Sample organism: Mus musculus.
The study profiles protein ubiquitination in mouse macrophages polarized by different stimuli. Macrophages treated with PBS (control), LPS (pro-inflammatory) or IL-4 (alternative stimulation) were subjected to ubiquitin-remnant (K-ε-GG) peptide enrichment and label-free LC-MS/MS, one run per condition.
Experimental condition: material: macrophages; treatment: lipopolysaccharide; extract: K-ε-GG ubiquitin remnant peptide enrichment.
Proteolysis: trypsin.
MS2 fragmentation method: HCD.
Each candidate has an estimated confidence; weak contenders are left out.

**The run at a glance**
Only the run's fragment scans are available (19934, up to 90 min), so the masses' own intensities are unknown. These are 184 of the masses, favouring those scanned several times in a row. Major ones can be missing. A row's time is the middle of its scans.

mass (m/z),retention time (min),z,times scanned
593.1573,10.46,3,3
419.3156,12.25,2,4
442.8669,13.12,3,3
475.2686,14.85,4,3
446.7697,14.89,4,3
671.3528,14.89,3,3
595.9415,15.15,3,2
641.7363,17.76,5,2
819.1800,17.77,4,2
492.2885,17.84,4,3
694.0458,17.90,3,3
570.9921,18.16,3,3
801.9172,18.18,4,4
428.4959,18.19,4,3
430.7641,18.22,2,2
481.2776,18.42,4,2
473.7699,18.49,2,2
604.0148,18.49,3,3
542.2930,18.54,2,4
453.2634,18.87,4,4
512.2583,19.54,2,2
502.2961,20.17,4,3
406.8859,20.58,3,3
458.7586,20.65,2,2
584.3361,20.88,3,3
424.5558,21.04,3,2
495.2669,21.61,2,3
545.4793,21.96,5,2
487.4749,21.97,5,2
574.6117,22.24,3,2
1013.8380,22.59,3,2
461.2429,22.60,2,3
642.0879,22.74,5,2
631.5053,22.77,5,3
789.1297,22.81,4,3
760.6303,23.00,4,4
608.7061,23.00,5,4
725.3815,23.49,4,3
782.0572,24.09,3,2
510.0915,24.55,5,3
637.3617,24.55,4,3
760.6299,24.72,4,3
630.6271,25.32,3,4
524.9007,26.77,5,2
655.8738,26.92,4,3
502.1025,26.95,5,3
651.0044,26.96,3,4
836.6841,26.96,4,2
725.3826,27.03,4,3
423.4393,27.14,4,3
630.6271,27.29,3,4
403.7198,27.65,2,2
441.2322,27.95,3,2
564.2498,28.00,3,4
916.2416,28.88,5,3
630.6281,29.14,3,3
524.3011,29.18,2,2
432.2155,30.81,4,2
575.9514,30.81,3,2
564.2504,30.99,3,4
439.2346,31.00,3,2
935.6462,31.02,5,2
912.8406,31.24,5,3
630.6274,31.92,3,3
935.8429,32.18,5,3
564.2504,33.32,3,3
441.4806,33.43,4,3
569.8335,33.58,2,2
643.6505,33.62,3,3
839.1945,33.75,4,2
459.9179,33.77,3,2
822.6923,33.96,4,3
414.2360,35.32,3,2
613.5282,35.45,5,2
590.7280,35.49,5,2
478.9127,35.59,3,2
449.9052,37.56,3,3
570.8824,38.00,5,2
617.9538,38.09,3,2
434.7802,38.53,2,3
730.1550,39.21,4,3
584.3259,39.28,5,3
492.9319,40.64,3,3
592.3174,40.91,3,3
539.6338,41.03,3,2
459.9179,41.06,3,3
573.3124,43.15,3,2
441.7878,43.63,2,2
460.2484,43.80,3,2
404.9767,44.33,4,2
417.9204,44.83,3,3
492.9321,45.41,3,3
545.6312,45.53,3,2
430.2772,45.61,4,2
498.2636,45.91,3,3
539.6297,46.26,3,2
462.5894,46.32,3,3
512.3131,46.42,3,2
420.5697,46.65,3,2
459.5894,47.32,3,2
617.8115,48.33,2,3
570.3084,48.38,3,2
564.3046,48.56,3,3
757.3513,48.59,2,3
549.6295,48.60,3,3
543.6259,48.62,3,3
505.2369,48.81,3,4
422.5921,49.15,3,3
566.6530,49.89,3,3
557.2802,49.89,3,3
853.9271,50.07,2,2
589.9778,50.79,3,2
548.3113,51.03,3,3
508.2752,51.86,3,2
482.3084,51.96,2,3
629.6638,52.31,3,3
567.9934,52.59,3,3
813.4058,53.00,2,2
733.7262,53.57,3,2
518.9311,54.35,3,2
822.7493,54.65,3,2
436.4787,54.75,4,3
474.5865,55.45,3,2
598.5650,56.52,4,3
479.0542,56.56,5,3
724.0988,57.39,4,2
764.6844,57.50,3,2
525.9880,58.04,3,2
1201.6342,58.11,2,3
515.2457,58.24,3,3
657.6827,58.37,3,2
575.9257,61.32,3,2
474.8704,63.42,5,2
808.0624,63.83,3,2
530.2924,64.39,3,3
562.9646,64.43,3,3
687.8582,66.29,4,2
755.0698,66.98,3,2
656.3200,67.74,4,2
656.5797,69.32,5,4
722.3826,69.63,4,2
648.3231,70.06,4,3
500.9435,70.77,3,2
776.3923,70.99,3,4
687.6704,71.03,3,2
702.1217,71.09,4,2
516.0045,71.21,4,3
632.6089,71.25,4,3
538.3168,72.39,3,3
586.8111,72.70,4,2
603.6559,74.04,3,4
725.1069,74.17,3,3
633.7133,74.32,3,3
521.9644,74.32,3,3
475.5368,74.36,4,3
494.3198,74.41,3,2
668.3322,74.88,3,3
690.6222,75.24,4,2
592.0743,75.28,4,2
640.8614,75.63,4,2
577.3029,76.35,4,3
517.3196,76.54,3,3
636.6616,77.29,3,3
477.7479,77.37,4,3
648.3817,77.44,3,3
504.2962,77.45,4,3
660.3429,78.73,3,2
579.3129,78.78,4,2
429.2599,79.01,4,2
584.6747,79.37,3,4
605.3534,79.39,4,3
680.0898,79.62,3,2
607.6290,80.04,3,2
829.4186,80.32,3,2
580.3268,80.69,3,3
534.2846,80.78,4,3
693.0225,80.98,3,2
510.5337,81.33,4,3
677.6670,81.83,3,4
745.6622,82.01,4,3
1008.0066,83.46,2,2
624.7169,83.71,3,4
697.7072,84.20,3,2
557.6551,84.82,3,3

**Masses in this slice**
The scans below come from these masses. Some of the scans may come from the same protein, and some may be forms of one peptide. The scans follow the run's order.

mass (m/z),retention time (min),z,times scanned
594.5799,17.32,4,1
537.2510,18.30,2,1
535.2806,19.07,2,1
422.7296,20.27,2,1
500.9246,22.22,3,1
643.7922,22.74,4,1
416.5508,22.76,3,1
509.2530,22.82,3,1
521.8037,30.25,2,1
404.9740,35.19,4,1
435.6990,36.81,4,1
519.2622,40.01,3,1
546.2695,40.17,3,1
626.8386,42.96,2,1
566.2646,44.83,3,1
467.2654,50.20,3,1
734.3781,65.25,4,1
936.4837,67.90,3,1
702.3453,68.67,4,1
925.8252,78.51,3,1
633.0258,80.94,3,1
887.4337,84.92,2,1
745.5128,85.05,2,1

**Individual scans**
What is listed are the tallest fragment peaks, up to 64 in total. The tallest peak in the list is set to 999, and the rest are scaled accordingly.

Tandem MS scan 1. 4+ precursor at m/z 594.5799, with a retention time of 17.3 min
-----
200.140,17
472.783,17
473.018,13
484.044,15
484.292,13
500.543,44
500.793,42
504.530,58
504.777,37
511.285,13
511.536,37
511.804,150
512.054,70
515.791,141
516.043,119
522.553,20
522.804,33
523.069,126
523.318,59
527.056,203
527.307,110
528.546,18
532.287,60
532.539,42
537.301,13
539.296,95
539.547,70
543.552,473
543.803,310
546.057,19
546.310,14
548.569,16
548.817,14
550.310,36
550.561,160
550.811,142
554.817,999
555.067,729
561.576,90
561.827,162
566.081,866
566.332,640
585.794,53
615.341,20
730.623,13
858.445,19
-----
Best match: not identified

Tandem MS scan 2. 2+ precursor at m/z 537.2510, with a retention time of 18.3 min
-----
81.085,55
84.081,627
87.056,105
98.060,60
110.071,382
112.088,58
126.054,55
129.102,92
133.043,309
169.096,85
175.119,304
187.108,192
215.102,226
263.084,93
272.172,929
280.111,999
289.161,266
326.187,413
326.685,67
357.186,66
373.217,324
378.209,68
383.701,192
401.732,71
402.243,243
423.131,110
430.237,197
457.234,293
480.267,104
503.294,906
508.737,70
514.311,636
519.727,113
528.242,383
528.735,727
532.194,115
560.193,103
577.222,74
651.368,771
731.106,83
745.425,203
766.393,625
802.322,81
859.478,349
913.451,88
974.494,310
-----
Best match: C[Carbamidomethyl]FDHK[GG]PR (0.99)
Source protein: C3H1-type domain-containing protein (Zc3h7a, Q3UBH9)
Marked peaks:
175.12 → y1 +R
272.17 → y2 +P
514.31 → y3 +K[GG]
651.37 → y4 +H
326.19 → y4++
766.39 → y5 +D
383.70 → y5++
913.45 → y6 +F
457.23 → y6++
423.13 → b3 +C[Carbamidomethyl]FD
560.19 → b4 +H
802.32 → b5 +K[GG]
133.04 → a1
280.11 → a2
532.19 → a4
528.24 → precursor-H2O++
528.74 → precursor-NH3++
110.07 → imm. H
112.09 → imm. R-NH3

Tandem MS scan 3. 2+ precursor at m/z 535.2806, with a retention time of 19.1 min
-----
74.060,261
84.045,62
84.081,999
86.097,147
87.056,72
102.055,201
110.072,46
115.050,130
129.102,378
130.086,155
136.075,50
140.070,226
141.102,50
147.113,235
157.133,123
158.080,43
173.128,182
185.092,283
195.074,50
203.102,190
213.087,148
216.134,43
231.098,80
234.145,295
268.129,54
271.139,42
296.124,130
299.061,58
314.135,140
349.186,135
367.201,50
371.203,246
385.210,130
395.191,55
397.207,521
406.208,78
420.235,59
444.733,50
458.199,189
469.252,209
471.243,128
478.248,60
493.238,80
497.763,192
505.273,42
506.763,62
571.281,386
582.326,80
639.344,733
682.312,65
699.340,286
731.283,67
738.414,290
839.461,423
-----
Best match: ETTVK[GG]YSK (0.99)
Source protein: C3H1-type domain-containing protein (Zc3h7a, Q3UBH9)
Marked peaks:
147.11 → y1 +K
234.15 → y2 +S
397.21 → y3 +Y
639.34 → y4 +K[GG]
738.41 → y5 +V
839.46 → y6 +T
420.24 → y6++
231.10 → b2 +ET
129.10 → y1-H2O
130.09 → y1-NH3
216.13 → y2-H2O
213.09 → b2-H2O
314.14 → b3-H2O
102.06 → a1
203.10 → a2
493.24 → int K[GG]YS
505.27 → int VK[GG]Y
74.06 → imm. T
84.05 → imm. E-H2O
84.08 → imm. K-NH3
136.08 → imm. Y

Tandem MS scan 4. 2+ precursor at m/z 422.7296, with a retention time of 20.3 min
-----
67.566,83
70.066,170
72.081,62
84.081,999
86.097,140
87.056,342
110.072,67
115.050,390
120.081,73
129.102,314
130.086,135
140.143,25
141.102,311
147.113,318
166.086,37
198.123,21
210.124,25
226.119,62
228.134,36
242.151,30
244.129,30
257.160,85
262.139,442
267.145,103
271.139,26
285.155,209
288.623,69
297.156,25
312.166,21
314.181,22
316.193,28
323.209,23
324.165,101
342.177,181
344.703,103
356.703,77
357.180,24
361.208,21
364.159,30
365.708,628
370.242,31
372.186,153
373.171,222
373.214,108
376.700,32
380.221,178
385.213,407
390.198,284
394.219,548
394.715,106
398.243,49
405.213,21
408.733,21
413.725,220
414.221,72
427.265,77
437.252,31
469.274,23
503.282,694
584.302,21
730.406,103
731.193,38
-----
Best match: unidentified

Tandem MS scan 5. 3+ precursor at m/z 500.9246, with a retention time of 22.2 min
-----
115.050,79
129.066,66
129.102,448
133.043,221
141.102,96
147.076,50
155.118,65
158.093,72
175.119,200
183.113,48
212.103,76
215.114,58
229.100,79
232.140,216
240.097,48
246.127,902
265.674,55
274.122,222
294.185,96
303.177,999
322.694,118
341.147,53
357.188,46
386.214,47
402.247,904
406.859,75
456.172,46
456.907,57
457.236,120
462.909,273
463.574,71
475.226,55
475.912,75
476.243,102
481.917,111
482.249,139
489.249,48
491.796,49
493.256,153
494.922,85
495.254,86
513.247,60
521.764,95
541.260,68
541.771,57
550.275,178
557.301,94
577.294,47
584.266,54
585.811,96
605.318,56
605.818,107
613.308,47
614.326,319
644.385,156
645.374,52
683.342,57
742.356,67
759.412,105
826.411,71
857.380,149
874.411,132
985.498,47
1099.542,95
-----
Best match: C[Carbamidomethyl]IKPNEDK[GG]VAGR (0.99)
Source protein: Unconventional myosin-Ig (Myo1g, Q5SUA5)
Marked peaks:
175.12 → y1 +R
232.14 → y2 +G
303.18 → y3 +A
402.25 → y4 +V
644.39 → y5 +K[GG]
322.69 → y5++
759.41 → y6 +D
1099.54 → y9 +PNE
550.28 → y9++
614.33 → y10++ +K
274.12 → b2 +C[Carbamidomethyl]I
613.31 → b5 +KPN
742.36 → b6 +E
857.38 → b7 +D
158.09 → y1-NH3
215.11 → y2-NH3
541.77 → y9-NH3++
605.32 → y10-H2O++
605.82 → y10-NH3++
482.25 → b4-NH3
541.26 → b8-H2O++
133.04 → a1
246.13 → a2
494.92 → precursor-H2O+++
495.25 → precursor-NH3+++
129.07 → int AG
212.10 → int PN
341.15 → int PNE
456.17 → int PNED

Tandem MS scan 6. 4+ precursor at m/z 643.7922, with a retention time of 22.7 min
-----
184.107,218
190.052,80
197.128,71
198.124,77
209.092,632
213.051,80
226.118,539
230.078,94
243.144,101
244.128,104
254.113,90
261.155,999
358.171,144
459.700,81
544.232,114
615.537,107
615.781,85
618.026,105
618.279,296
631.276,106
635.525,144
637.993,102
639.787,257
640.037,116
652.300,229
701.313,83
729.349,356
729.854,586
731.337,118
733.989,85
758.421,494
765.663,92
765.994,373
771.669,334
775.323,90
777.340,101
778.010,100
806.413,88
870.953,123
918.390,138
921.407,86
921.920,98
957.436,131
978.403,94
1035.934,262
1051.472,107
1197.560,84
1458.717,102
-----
Best match: NKDNSTAC[Carbamidomethyl]SHPVTK[GG]HEFEDNK (0.90)
Source protein: C3H1-type domain-containing protein (Zc3h7a, Q3UBH9)
Marked peaks:
261.16 → y2 +NK
652.30 → y5 +FED
918.39 → y7 +HE
459.70 → y7++
729.35 → y11++
921.41 → y14++ +C[Carbamidomethyl]SH
777.34 → y19+++
243.14 → b2 +NK
358.17 → b3 +D
731.34 → b7
978.40 → b9 +C[Carbamidomethyl]S
244.13 → y2-NH3
226.12 → b2-NH3
806.41 → int PVTK[GG]HE
729.85 → y11++ isotope

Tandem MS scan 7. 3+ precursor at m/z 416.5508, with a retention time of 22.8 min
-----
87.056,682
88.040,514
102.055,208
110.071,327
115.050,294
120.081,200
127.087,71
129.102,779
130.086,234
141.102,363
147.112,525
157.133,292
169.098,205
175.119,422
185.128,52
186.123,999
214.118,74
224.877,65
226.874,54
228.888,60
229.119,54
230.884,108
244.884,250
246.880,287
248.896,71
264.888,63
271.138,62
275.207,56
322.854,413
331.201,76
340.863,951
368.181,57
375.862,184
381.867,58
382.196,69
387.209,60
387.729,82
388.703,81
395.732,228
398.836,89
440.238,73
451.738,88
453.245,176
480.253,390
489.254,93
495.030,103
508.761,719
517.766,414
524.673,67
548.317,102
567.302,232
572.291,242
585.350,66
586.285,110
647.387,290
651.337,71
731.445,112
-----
Best match: NVEDK[GG]SWKK (0.99)
Source protein: C3H1-type domain-containing protein (Zc3h7a, Q3UBH9)
Marked peaks:
147.11 → y1 +K
275.21 → y2 +K
548.32 → y4 +SW
395.73 → y5++ +K[GG]
453.25 → y6++ +D
517.77 → y7++ +E
567.30 → y8++ +V
214.12 → b2 +NV
129.10 → y1-H2O
130.09 → y1-NH3
508.76 → y7-H2O++
87.06 → a1
186.12 → a2
586.29 → int VEDK[GG]
88.04 → imm. D
102.06 → imm. E

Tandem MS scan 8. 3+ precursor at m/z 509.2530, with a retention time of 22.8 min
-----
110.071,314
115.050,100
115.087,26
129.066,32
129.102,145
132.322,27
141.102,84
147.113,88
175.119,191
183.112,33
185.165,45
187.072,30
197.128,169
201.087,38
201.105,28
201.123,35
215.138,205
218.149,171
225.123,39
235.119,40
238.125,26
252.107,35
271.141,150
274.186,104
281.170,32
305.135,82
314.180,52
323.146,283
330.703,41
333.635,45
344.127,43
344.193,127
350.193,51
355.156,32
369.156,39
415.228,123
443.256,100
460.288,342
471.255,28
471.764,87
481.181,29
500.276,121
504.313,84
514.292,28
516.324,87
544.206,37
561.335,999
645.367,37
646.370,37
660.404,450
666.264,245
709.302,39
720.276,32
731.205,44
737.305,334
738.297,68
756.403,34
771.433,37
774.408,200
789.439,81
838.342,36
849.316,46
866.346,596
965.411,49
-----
Best match: ANHPMDAEVTK[GG]AK (0.99)
Source protein: AP-2 complex subunit alpha-1 (Ap2a1, P17426)
Marked peaks:
147.11 → y1 +K
218.15 → y2 +A
460.29 → y3 +K[GG]
561.34 → y4 +T
281.17 → y4++
660.40 → y5 +V
330.70 → y5++
789.44 → y6 +E
323.15 → b3 +ANH
666.26 → b6 +PMD
333.64 → b6++
737.31 → b7 +A
369.16 → b7++
866.35 → b8 +E
965.41 → b9 +V
129.10 → y1-H2O
201.12 → y2-NH3
443.26 → y3-NH3
771.43 → y6-H2O
305.14 → b3-H2O
720.28 → b7-NH3
849.32 → b8-NH3
187.07 → int DA
201.09 → int AE
235.12 → int HP
252.11 → int NH
314.18 → int K[GG]A
344.13 → int PMD
344.19 → int TK[GG]
415.23 → int TK[GG]A
544.21 → int PMDAE
110.07 → imm. H

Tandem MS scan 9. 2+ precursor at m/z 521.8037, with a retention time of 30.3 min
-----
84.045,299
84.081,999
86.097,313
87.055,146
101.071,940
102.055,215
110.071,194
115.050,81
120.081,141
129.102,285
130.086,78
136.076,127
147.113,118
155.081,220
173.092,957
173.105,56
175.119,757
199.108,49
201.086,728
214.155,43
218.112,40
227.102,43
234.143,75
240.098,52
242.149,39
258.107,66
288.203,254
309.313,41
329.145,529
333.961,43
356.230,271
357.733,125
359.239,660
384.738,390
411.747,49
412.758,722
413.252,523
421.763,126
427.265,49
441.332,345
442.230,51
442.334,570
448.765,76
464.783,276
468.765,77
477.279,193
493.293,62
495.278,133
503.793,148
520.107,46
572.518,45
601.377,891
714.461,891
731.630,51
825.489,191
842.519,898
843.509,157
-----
Best match: AEQLK[GG]ALR (0.99)
Source protein: Unconventional myosin-Ig (Myo1g, Q5SUA5)
Marked peaks:
175.12 → y1 +R
288.20 → y2 +L
359.24 → y3 +A
601.38 → y4 +K[GG]
714.46 → y5 +L
357.73 → y5++
842.52 → y6 +Q
421.76 → y6++
201.09 → b2 +AE
329.15 → b3 +Q
442.23 → b4 +L
825.49 → y6-NH3
413.25 → y6-NH3++
477.28 → y7-H2O++
173.09 → a2
214.16 → int QL-CO
240.10 → int EQ-H2O
242.15 → int QL
258.11 → int EQ
356.23 → int LK[GG]
427.27 → int LK[GG]A
84.05 → imm. E-H2O
86.10 → imm. L/I
101.07 → imm. Q
102.06 → imm. E

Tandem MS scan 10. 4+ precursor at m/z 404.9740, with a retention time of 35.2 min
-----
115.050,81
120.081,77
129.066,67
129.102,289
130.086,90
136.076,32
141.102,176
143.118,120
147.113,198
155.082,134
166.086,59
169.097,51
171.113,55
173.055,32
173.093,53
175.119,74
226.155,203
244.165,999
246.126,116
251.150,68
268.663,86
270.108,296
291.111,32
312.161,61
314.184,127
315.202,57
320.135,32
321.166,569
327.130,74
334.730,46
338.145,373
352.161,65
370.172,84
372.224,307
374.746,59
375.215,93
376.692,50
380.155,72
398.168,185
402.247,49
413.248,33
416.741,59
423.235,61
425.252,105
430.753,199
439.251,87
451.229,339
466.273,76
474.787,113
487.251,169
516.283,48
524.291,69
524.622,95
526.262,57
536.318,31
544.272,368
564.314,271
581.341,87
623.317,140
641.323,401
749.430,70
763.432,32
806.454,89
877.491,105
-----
Best match: AEHLLK[GG]AVPGDGAPK (0.99)
Source protein: C3H1-type domain-containing protein (Zc3h7a, Q3UBH9)
Marked peaks:
147.11 → y1 +K
244.17 → y2 +P
315.20 → y3 +A
372.22 → y4 +G
487.25 → y5 +D
544.27 → y6 +G
641.32 → y7 +P
321.17 → y7++
338.15 → b3 +AEH
451.23 → b4 +L
564.31 → b5 +L
806.45 → b6 +K[GG]
877.49 → b7 +A
439.25 → b7++
129.10 → y1-H2O
130.09 → y1-NH3
226.16 → y2-H2O
526.26 → y6-H2O
623.32 → y7-H2O
312.16 → y7-H2O++
320.14 → b3-H2O
173.09 → a2
423.24 → a4
536.32 → a5
129.07 → int GA
141.10 → int AP-CO
143.12 → int AV-CO
155.08 → int PG
169.10 → int AP
171.11 → int AV
173.06 → int GD
251.15 → int HL
270.11 → int PGD
314.18 → int K[GG]A
327.13 → int PGDG
398.17 → int PGDGA
413.25 → int K[GG]AV

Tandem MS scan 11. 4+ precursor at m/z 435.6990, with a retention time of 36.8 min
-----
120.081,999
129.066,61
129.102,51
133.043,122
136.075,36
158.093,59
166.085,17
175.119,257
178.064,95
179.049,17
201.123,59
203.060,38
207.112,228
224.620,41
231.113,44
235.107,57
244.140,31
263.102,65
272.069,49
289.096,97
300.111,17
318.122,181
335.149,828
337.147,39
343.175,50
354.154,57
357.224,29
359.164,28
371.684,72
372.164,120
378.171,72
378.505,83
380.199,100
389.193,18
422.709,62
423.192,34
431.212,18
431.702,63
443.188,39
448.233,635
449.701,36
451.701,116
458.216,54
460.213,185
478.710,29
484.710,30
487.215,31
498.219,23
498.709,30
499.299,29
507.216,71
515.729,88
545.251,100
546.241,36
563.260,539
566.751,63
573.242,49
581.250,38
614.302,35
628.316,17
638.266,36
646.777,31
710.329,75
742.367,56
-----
Best match: SFHK[GG]QC[Carbamidomethyl]QFDIC[Carbamidomethyl]R (0.99)
Source protein: C3H1-type domain-containing protein (Zc3h7a, Q3UBH9)
Marked peaks:
175.12 → y1 +R
335.15 → y2 +C[Carbamidomethyl]
448.23 → y3 +I
224.62 → y3++
563.26 → y4 +D
710.33 → y5 +F
235.11 → b2 +SF
372.16 → b3 +H
614.30 → b4 +K[GG]
742.37 → b5 +Q
371.68 → b5++
451.70 → b6++ +C[Carbamidomethyl]
515.73 → b7++ +Q
646.78 → b9++ +FD
158.09 → y1-NH3
318.12 → y2-NH3
545.25 → y4-H2O
354.15 → b3-H2O
443.19 → b6-NH3++
507.22 → b7-NH3++
638.27 → b9-NH3++
207.11 → a2
263.10 → int FD
289.10 → int QC[Carbamidomethyl]
120.08 → imm. F
133.04 → imm. C(cam)

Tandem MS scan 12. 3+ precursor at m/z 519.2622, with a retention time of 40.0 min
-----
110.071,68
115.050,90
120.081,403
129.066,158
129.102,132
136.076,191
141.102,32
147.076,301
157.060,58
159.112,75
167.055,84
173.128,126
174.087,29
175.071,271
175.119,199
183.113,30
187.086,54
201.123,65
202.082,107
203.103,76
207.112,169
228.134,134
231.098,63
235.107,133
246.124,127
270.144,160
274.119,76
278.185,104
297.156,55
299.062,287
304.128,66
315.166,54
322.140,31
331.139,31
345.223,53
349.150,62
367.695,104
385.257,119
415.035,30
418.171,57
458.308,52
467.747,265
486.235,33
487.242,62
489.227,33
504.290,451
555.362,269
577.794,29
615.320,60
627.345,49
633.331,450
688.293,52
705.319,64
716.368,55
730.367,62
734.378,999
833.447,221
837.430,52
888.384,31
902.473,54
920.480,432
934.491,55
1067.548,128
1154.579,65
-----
Best match: SSLNSFSVTESK[GG]R (0.99)
Source protein: C3H1-type domain-containing protein (Zc3h7a, Q3UBH9)
Marked peaks:
175.12 → y1 +R
504.29 → y3 +SK[GG]
633.33 → y4 +E
734.38 → y5 +T
367.70 → y5++
833.45 → y6 +V
920.48 → y7 +S
1067.55 → y8 +F
1154.58 → y9 +S
577.79 → y9++
175.07 → b2 +SS
489.23 → b5 +LNS
615.32 → y4-H2O
716.37 → y5-H2O
902.47 → y7-H2O
157.06 → b2-H2O
270.14 → b3-H2O
705.32 → b7-H2O
147.08 → a2
173.13 → int SL-CO
174.09 → int NS-CO
183.11 → int SL-H2O
201.12 → int SL
202.08 → int NS
203.10 → int TE-CO
207.11 → int SF-CO
228.13 → int LN
231.10 → int TE
235.11 → int SF
297.16 → int SLN-H2O
304.13 → int SFS-H2O
315.17 → int SLN
322.14 → int SFS
331.14 → int NSF-H2O
349.15 → int NSF
120.08 → imm. F

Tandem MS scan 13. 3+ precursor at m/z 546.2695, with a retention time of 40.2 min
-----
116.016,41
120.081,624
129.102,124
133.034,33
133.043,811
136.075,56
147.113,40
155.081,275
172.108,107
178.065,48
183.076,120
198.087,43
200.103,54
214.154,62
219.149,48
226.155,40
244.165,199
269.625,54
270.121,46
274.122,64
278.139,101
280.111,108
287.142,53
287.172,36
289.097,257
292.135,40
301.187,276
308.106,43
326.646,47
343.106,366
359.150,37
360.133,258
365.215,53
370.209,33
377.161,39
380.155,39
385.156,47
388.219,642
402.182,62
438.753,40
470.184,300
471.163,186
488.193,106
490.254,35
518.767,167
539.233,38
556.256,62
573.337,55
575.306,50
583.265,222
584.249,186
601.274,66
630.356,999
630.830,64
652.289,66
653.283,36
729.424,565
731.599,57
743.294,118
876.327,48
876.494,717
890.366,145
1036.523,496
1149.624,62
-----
Best match: QAC[Carbamidomethyl]QIC[Carbamidomethyl]FVK[GG]SGPK (0.99)
Source protein: C3H1-type domain-containing protein (Zc3h7a, Q3UBH9)
Marked peaks:
147.11 → y1 +K
244.17 → y2 +P
301.19 → y3 +G
388.22 → y4 +S
630.36 → y5 +K[GG]
729.42 → y6 +V
365.22 → y6++
876.49 → y7 +F
438.75 → y7++
1036.52 → y8 +C[Carbamidomethyl]
518.77 → y8++
575.31 → y9++ +I
200.10 → b2 +QA
360.13 → b3 +C[Carbamidomethyl]
488.19 → b4 +Q
601.27 → b5 +I
129.10 → y1-H2O
226.16 → y2-H2O
370.21 → y4-H2O
630.83 → y10-NH3++
183.08 → b2-NH3
343.11 → b3-NH3
470.18 → b4-H2O
471.16 → b4-NH3
583.27 → b5-H2O
584.25 → b5-NH3
743.29 → b6-H2O
890.37 → b7-H2O
172.11 → a2
155.08 → int GP
274.12 → int IC[Carbamidomethyl]
280.11 → int C[Carbamidomethyl]F-CO
289.10 → int C[Carbamidomethyl]Q
308.11 → int C[Carbamidomethyl]F
402.18 → int C[Carbamidomethyl]QI
120.08 → imm. F
133.04 → imm. C(cam)

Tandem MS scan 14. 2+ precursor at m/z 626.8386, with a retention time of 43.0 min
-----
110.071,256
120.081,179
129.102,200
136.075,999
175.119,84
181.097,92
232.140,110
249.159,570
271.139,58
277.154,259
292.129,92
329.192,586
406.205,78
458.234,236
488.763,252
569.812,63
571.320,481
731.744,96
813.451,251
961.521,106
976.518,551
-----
Best match: YLYK[GG]LEPGR (0.99)
Source protein: Unconventional myosin-Ig (Myo1g, Q5SUA5)
Marked peaks:
175.12 → y1 +R
232.14 → y2 +G
329.19 → y3 +P
458.23 → y4 +E
571.32 → y5 +L
813.45 → y6 +K[GG]
976.52 → y7 +Y
488.76 → y7++
277.15 → b2 +YL
249.16 → a2
406.21 → int YK[GG]
136.08 → imm. Y

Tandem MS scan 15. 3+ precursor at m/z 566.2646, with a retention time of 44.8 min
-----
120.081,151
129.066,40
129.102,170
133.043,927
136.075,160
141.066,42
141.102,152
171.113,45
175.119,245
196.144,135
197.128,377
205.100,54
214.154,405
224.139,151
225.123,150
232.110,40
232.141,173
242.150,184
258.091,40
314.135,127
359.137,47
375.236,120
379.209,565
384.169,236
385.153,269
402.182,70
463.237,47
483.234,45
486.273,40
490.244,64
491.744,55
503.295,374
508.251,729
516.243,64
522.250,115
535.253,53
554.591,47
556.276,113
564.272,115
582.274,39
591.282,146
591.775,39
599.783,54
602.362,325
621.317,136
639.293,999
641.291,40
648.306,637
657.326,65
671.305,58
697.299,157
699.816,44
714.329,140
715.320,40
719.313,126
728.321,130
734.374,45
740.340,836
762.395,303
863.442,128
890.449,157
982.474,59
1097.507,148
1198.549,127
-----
Best match: QLC[Carbamidomethyl]PTDK[GG]TMEFGR (0.99)
Source protein: Unconventional myosin-Ig (Myo1g, Q5SUA5)
Marked peaks:
175.12 → y1 +R
232.14 → y2 +G
379.21 → y3 +F
508.25 → y4 +E
639.29 → y5 +M
740.34 → y6 +T
982.47 → y7 +K[GG]
491.74 → y7++
1097.51 → y8 +D
1198.55 → y9 +T
599.78 → y9++
648.31 → y10++ +P
728.32 → y11++ +C[Carbamidomethyl]
242.15 → b2 +QL
402.18 → b3 +C[Carbamidomethyl]
490.24 → y4-H2O
483.23 → y7-NH3++
719.31 → y11-H2O++
224.14 → b2-H2O
225.12 → b2-NH3
384.17 → b3-H2O
385.15 → b3-NH3
582.27 → b5-H2O
697.30 → b6-H2O
214.15 → a2
258.09 → int C[Carbamidomethyl]P
314.14 → int PTD
359.14 → int C[Carbamidomethyl]PT
556.28 → int PTDK[GG]
120.08 → imm. F
133.04 → imm. C(cam)

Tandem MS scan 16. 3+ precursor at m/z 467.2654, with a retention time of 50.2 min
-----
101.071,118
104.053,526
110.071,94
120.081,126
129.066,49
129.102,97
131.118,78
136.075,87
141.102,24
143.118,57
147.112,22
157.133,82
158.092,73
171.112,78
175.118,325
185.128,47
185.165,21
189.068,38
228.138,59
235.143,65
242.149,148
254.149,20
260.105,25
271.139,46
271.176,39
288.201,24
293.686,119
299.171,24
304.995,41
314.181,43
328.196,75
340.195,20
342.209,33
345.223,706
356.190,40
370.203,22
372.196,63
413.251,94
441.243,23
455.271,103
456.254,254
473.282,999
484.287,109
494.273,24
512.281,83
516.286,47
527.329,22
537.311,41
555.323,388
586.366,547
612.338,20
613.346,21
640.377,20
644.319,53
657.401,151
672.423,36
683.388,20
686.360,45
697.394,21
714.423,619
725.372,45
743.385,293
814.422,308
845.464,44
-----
Best match: AK[GG]VAAMGALQGLR (0.99)
Source protein: Unconventional myosin-Ig (Myo1g, Q5SUA5)
Marked peaks:
175.12 → y1 +R
288.20 → y2 +L
345.22 → y3 +G
473.28 → y4 +Q
586.37 → y5 +L
293.69 → y5++
657.40 → y6 +A
714.42 → y7 +G
845.46 → y8 +M
494.27 → y10++ +AA
314.18 → b2 +AK[GG]
413.25 → b3 +V
484.29 → b4 +A
555.32 → b5 +A
686.36 → b6 +M
743.39 → b7 +G
372.20 → b7++
814.42 → b8 +A
158.09 → y1-NH3
271.18 → y2-NH3
328.20 → y3-NH3
455.27 → y4-H2O
456.25 → y4-NH3
640.38 → y6-NH3
697.39 → y7-NH3
537.31 → b5-H2O
725.37 → b7-H2O
527.33 → a5
129.07 → int GA
143.12 → int VA-CO
157.13 → int AL-CO
171.11 → int VA
185.13 → int AL
189.07 → int MG
242.15 → int LQ
260.11 → int AMG
299.17 → int LQG
101.07 → imm. Q
104.05 → imm. M

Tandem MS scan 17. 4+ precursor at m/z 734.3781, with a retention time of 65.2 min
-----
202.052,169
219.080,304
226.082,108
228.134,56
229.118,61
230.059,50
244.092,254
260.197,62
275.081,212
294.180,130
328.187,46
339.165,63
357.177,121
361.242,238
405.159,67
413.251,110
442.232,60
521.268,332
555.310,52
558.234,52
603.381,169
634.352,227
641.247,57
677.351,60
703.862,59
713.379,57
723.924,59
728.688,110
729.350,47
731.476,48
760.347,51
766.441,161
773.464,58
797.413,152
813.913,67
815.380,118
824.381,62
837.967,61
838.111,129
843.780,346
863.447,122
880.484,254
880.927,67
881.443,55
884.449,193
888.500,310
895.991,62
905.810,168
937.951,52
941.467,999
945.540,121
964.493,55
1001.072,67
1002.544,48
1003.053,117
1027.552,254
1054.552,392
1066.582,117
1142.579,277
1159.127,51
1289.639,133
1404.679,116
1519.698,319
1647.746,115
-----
Best match: AM[Oxidation]WPDGQQDITEVTK[GG]RPLTAGTLFK with an M+1 precursor (0.90)
Source protein: Unconventional myosin-Ig (Myo1g, Q5SUA5)
Marked peaks:
294.18 → y2 +FK
723.92 → y12++
773.46 → y13++ +V
837.97 → y14++ +E
888.50 → y15++ +T
1002.54 → y17++ +DI
1066.58 → y18++ +Q
1159.13 → y20++ +GQ
843.78 → y22+++ +PD
905.81 → y23+++ +W
219.08 → b2 +AM[Oxidation]
405.16 → b3 +W
1003.05 → y17++ isotope

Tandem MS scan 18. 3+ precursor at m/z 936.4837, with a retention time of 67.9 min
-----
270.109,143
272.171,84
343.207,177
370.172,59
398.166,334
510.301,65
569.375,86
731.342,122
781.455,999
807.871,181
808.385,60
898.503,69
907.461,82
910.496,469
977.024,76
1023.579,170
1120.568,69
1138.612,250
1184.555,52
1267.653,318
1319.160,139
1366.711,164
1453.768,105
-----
Best match: AVPGDGAPK[GG]AVNYSVEDIEPDLLAPR (0.90)
Source protein: C3H1-type domain-containing protein (Zc3h7a, Q3UBH9)
Marked peaks:
272.17 → y2 +PR
343.21 → y3 +A
569.38 → y5 +LL
781.46 → y7 +PD
910.50 → y8 +E
1023.58 → y9 +I
1138.61 → y10 +D
1267.65 → y11 +E
1366.71 → y12 +V
1120.57 → y19++
1319.16 → y24++
907.46 → b9
270.11 → int PGD
398.17 → int PGDGA
510.30 → int PK[GG]AV

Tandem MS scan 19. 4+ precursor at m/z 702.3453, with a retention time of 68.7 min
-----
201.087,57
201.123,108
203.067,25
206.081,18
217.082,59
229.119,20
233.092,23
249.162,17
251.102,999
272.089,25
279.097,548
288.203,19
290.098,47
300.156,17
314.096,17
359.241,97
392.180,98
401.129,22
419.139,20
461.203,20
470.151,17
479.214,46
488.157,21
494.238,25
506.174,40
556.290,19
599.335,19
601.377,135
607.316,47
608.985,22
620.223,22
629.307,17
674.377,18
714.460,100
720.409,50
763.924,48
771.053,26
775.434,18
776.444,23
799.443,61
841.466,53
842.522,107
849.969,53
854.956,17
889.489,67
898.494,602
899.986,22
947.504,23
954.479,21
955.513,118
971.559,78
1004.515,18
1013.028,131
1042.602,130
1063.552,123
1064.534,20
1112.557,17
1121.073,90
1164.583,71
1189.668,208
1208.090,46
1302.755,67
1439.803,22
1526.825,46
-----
Compared with scan 9, this peptide measures about 1763.76 Da heavier. Recurring here: scan 9's y2, y3, y4, y5 and y6.
Best match: DYLSSDTDNPTASHLFAEQLK[GG]ALR (0.99)
Source protein: Unconventional myosin-Ig (Myo1g, Q5SUA5)
Marked peaks:
288.20 → y2 +LR
359.24 → y3 +A
601.38 → y4 +K[GG]
714.46 → y5 +L
842.52 → y6 +Q
971.56 → y7 +E
1042.60 → y8 +A
1189.67 → y9 +F
1302.76 → y10 +L
1439.80 → y11 +H
720.41 → y11++
1526.83 → y12 +S
763.92 → y12++
799.44 → y13++ +A
849.97 → y14++ +T
898.49 → y15++ +P
599.34 → y15+++
955.51 → y16++ +N
1013.03 → y17++ +D
1063.55 → y18++ +T
1121.07 → y19++ +D
1164.58 → y20++ +S
1208.09 → y21++ +S
279.10 → b2 +DY
392.18 → b3 +L
479.21 → b4 +S
889.49 → y15-H2O++
1004.52 → y17-NH3++
1112.56 → y19-NH3++
461.20 → b4-H2O
251.10 → a2
201.09 → int AE
201.12 → int LS
203.07 → int SD
217.08 → int DT
272.09 → int SSD-H2O
290.10 → int SSD
419.14 → int SDTD
494.24 → int PTASH
607.32 → int PTASHL

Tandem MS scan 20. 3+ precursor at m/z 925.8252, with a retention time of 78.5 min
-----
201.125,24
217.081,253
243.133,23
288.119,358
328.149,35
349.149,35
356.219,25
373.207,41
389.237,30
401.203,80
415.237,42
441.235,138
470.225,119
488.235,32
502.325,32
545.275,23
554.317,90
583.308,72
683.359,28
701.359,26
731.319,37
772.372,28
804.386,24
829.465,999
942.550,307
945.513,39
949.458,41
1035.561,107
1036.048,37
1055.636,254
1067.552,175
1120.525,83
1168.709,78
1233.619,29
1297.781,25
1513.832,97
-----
Best match: SEALSIANYAK[GG]SEEILIPTEIIEK (0.99)
Source protein: C3H1-type domain-containing protein (Zc3h7a, Q3UBH9)
Marked peaks:
389.24 → y3 +IEK
502.33 → y4 +I
829.47 → y7 +PTE
415.24 → y7++
942.55 → y8 +I
1055.64 → y9 +L
1168.71 → y10 +I
1513.83 → y13 +SEE
217.08 → b2 +SE
288.12 → b3 +A
401.20 → b4 +L
488.24 → b5 +S
949.46 → b9
804.39 → b14++
470.23 → b5-H2O
583.31 → b6-H2O
373.21 → a4
201.13 → int LS
243.13 → int EI
328.15 → int PTE
349.15 → int ANY
356.22 → int EIL
441.24 → int IPTE
554.32 → int PTEII
683.36 → int PTEIIE

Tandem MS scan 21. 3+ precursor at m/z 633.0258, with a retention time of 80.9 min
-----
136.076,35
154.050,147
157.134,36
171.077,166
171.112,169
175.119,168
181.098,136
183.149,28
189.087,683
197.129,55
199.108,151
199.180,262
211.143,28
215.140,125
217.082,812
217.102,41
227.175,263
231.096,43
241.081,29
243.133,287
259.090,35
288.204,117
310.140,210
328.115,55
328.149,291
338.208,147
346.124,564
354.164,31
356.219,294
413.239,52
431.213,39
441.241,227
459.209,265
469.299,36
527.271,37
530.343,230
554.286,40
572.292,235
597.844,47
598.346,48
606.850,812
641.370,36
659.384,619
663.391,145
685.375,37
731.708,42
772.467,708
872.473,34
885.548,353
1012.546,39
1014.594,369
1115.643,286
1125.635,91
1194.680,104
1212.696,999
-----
Best match: SEEILIPTEIIEK[GG]LR (0.99)
Source protein: C3H1-type domain-containing protein (Zc3h7a, Q3UBH9)
Marked peaks:
175.12 → y1 +R
288.20 → y2 +L
530.34 → y3 +K[GG]
659.38 → y4 +E
772.47 → y5 +I
885.55 → y6 +I
1014.59 → y7 +E
1115.64 → y8 +T
1212.70 → y9 +P
606.85 → y9++
663.39 → y10++ +I
217.08 → b2 +SE
346.12 → b3 +E
459.21 → b4 +I
572.29 → b5 +L
685.38 → b6 +I
641.37 → y4-H2O
1194.68 → y9-H2O
597.84 → y9-H2O++
328.12 → b3-H2O
554.29 → b5-H2O
189.09 → a2
431.21 → a4
171.11 → int PT-CO
181.10 → int PT-H2O
183.15 → int IP-CO
199.11 → int PT
199.18 → int IL-CO
211.14 → int IP
215.14 → int EI-CO
227.18 → int IL
231.10 → int TE
241.08 → int EE-H2O
243.13 → int EI
259.09 → int EE
310.14 → int PTE-H2O
328.15 → int PTE
338.21 → int EIL-H2O
356.22 → int EIL
469.30 → int EILI
598.35 → y9-H2O++ isotope

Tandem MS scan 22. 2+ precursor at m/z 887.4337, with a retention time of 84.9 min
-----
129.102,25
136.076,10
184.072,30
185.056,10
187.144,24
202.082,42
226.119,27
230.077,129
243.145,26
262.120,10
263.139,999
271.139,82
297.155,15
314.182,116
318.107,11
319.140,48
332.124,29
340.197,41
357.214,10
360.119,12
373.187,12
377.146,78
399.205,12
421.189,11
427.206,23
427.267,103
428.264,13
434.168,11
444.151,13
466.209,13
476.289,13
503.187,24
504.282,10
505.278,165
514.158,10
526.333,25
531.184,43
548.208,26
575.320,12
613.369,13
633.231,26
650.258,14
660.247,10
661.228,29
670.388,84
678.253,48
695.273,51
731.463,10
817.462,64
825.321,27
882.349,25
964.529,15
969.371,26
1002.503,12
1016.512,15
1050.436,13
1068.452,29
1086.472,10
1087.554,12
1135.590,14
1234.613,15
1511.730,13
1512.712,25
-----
Best match: NDFGNFFGSVIAK[GG]PF (0.99)
Source protein: C3H1-type domain-containing protein (Zc3h7a, Q3UBH9)
Marked peaks:
263.14 → y2 +PF
505.28 → y3 +K[GG]
230.08 → b2 +ND
377.15 → b3 +F
434.17 → b4 +G
548.21 → b5 +N
695.27 → b6 +F
1511.73 → b13
360.12 → b3-NH3
531.18 → b5-NH3
678.25 → b6-NH3
825.32 → b7-NH3
882.35 → b8-NH3
969.37 → b9-NH3
1068.45 → b10-NH3
202.08 → a2
262.12 → int NF
314.18 → int AK[GG]
319.14 → int FGN
340.20 → int K[GG]P
357.21 → int GSVI
427.27 → int IAK[GG]
466.21 → int FGNF
526.33 → int VIAK[GG]

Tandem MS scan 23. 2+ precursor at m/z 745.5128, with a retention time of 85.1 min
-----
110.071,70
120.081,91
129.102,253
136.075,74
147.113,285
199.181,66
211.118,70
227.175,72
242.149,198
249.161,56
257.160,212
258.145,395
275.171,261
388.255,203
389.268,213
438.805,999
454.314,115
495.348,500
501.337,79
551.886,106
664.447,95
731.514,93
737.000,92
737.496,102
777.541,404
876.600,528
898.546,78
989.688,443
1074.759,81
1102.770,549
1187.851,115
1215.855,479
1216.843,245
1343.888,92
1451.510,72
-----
Best match: ARLIPIIVLLLQK (0.99)
Source protein: Unconventional myosin-Ig (Myo1g, Q5SUA5)
Marked peaks:
147.11 → y1 +K
275.17 → y2 +Q
388.26 → y3 +L
501.34 → y4 +L
454.31 → b4
664.45 → b6 +PI
777.54 → b7 +I
389.27 → b7++
876.60 → b8 +V
438.81 → b8++
989.69 → b9 +L
495.35 → b9++
1102.77 → b10 +L
551.89 → b10++
1215.86 → b11 +L
1343.89 → b12 +Q
129.10 → y1-H2O
257.16 → y2-H2O
258.15 → y2-NH3
211.12 → b2-NH3
1187.85 → a11
737.00 → precursor-NH3++
199.18 → int LI-CO
227.18 → int LI
242.15 → int LQ
737.50 → precursor-NH3++ isotope

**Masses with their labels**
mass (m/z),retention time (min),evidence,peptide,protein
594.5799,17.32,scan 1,unknown,-
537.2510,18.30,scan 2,C[Carbamidomethyl]FDHK[GG]PR,Zc3h7a
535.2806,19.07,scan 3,ETTVK[GG]YSK,Zc3h7a
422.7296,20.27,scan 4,unknown,-
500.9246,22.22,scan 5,C[Carbamidomethyl]IKPNEDK[GG]VAGR,Myo1g
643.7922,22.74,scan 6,NKDNSTAC[Carbamidomethyl]SHPVTK[GG]HEFEDNK,Zc3h7a
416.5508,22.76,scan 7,NVEDK[GG]SWKK,Zc3h7a
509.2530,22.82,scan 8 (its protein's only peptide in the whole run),ANHPMDAEVTK[GG]AK,Ap2a1 (rests on one peptide)
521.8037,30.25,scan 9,AEQLK[GG]ALR,Myo1g
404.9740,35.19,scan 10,AEHLLK[GG]AVPGDGAPK,Zc3h7a
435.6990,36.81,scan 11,SFHK[GG]QC[Carbamidomethyl]QFDIC[Carbamidomethyl]R,Zc3h7a
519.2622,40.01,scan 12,SSLNSFSVTESK[GG]R,Zc3h7a
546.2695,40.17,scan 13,QAC[Carbamidomethyl]QIC[Carbamidomethyl]FVK[GG]SGPK,Zc3h7a
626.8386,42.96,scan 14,YLYK[GG]LEPGR,Myo1g
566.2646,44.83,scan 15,QLC[Carbamidomethyl]PTDK[GG]TMEFGR,Myo1g
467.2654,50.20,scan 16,AK[GG]VAAMGALQGLR,Myo1g
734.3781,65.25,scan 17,AM[Oxidation]WPDGQQDITEVTK[GG]RPLTAGTLFK with an M+1 precursor,Myo1g
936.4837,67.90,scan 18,AVPGDGAPK[GG]AVNYSVEDIEPDLLAPR,Zc3h7a
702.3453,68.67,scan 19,DYLSSDTDNPTASHLFAEQLK[GG]ALR,Myo1g
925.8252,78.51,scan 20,SEALSIANYAK[GG]SEEILIPTEIIEK,Zc3h7a
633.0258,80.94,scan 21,SEEILIPTEIIEK[GG]LR,Zc3h7a
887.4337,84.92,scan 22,NDFGNFFGSVIAK[GG]PF,Zc3h7a
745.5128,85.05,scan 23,ARLIPIIVLLLQK,Myo1g

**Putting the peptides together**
- Scans 2, 3, 6, 7, 10, 11, 12, 13, 18, 20, 21 and 22: 12 peptides of C3H1-type domain-containing protein (Zc3h7a, Q3UBH9). These scans cover residues 67-92, 181-212, 356-368, 412-426, 443-455, 480-488, 574-580, 586-606, 614-621 and 624-635 of its 970 residues.
- Scans 5, 9, 14, 15, 16, 17, 19 and 23: 8 peptides of Unconventional myosin-Ig (Myo1g, Q5SUA5). These scans cover residues 507-519, 563-587, 607-618, 713-725, 820-832, 844-867 and 901-909 of its 1024 residues.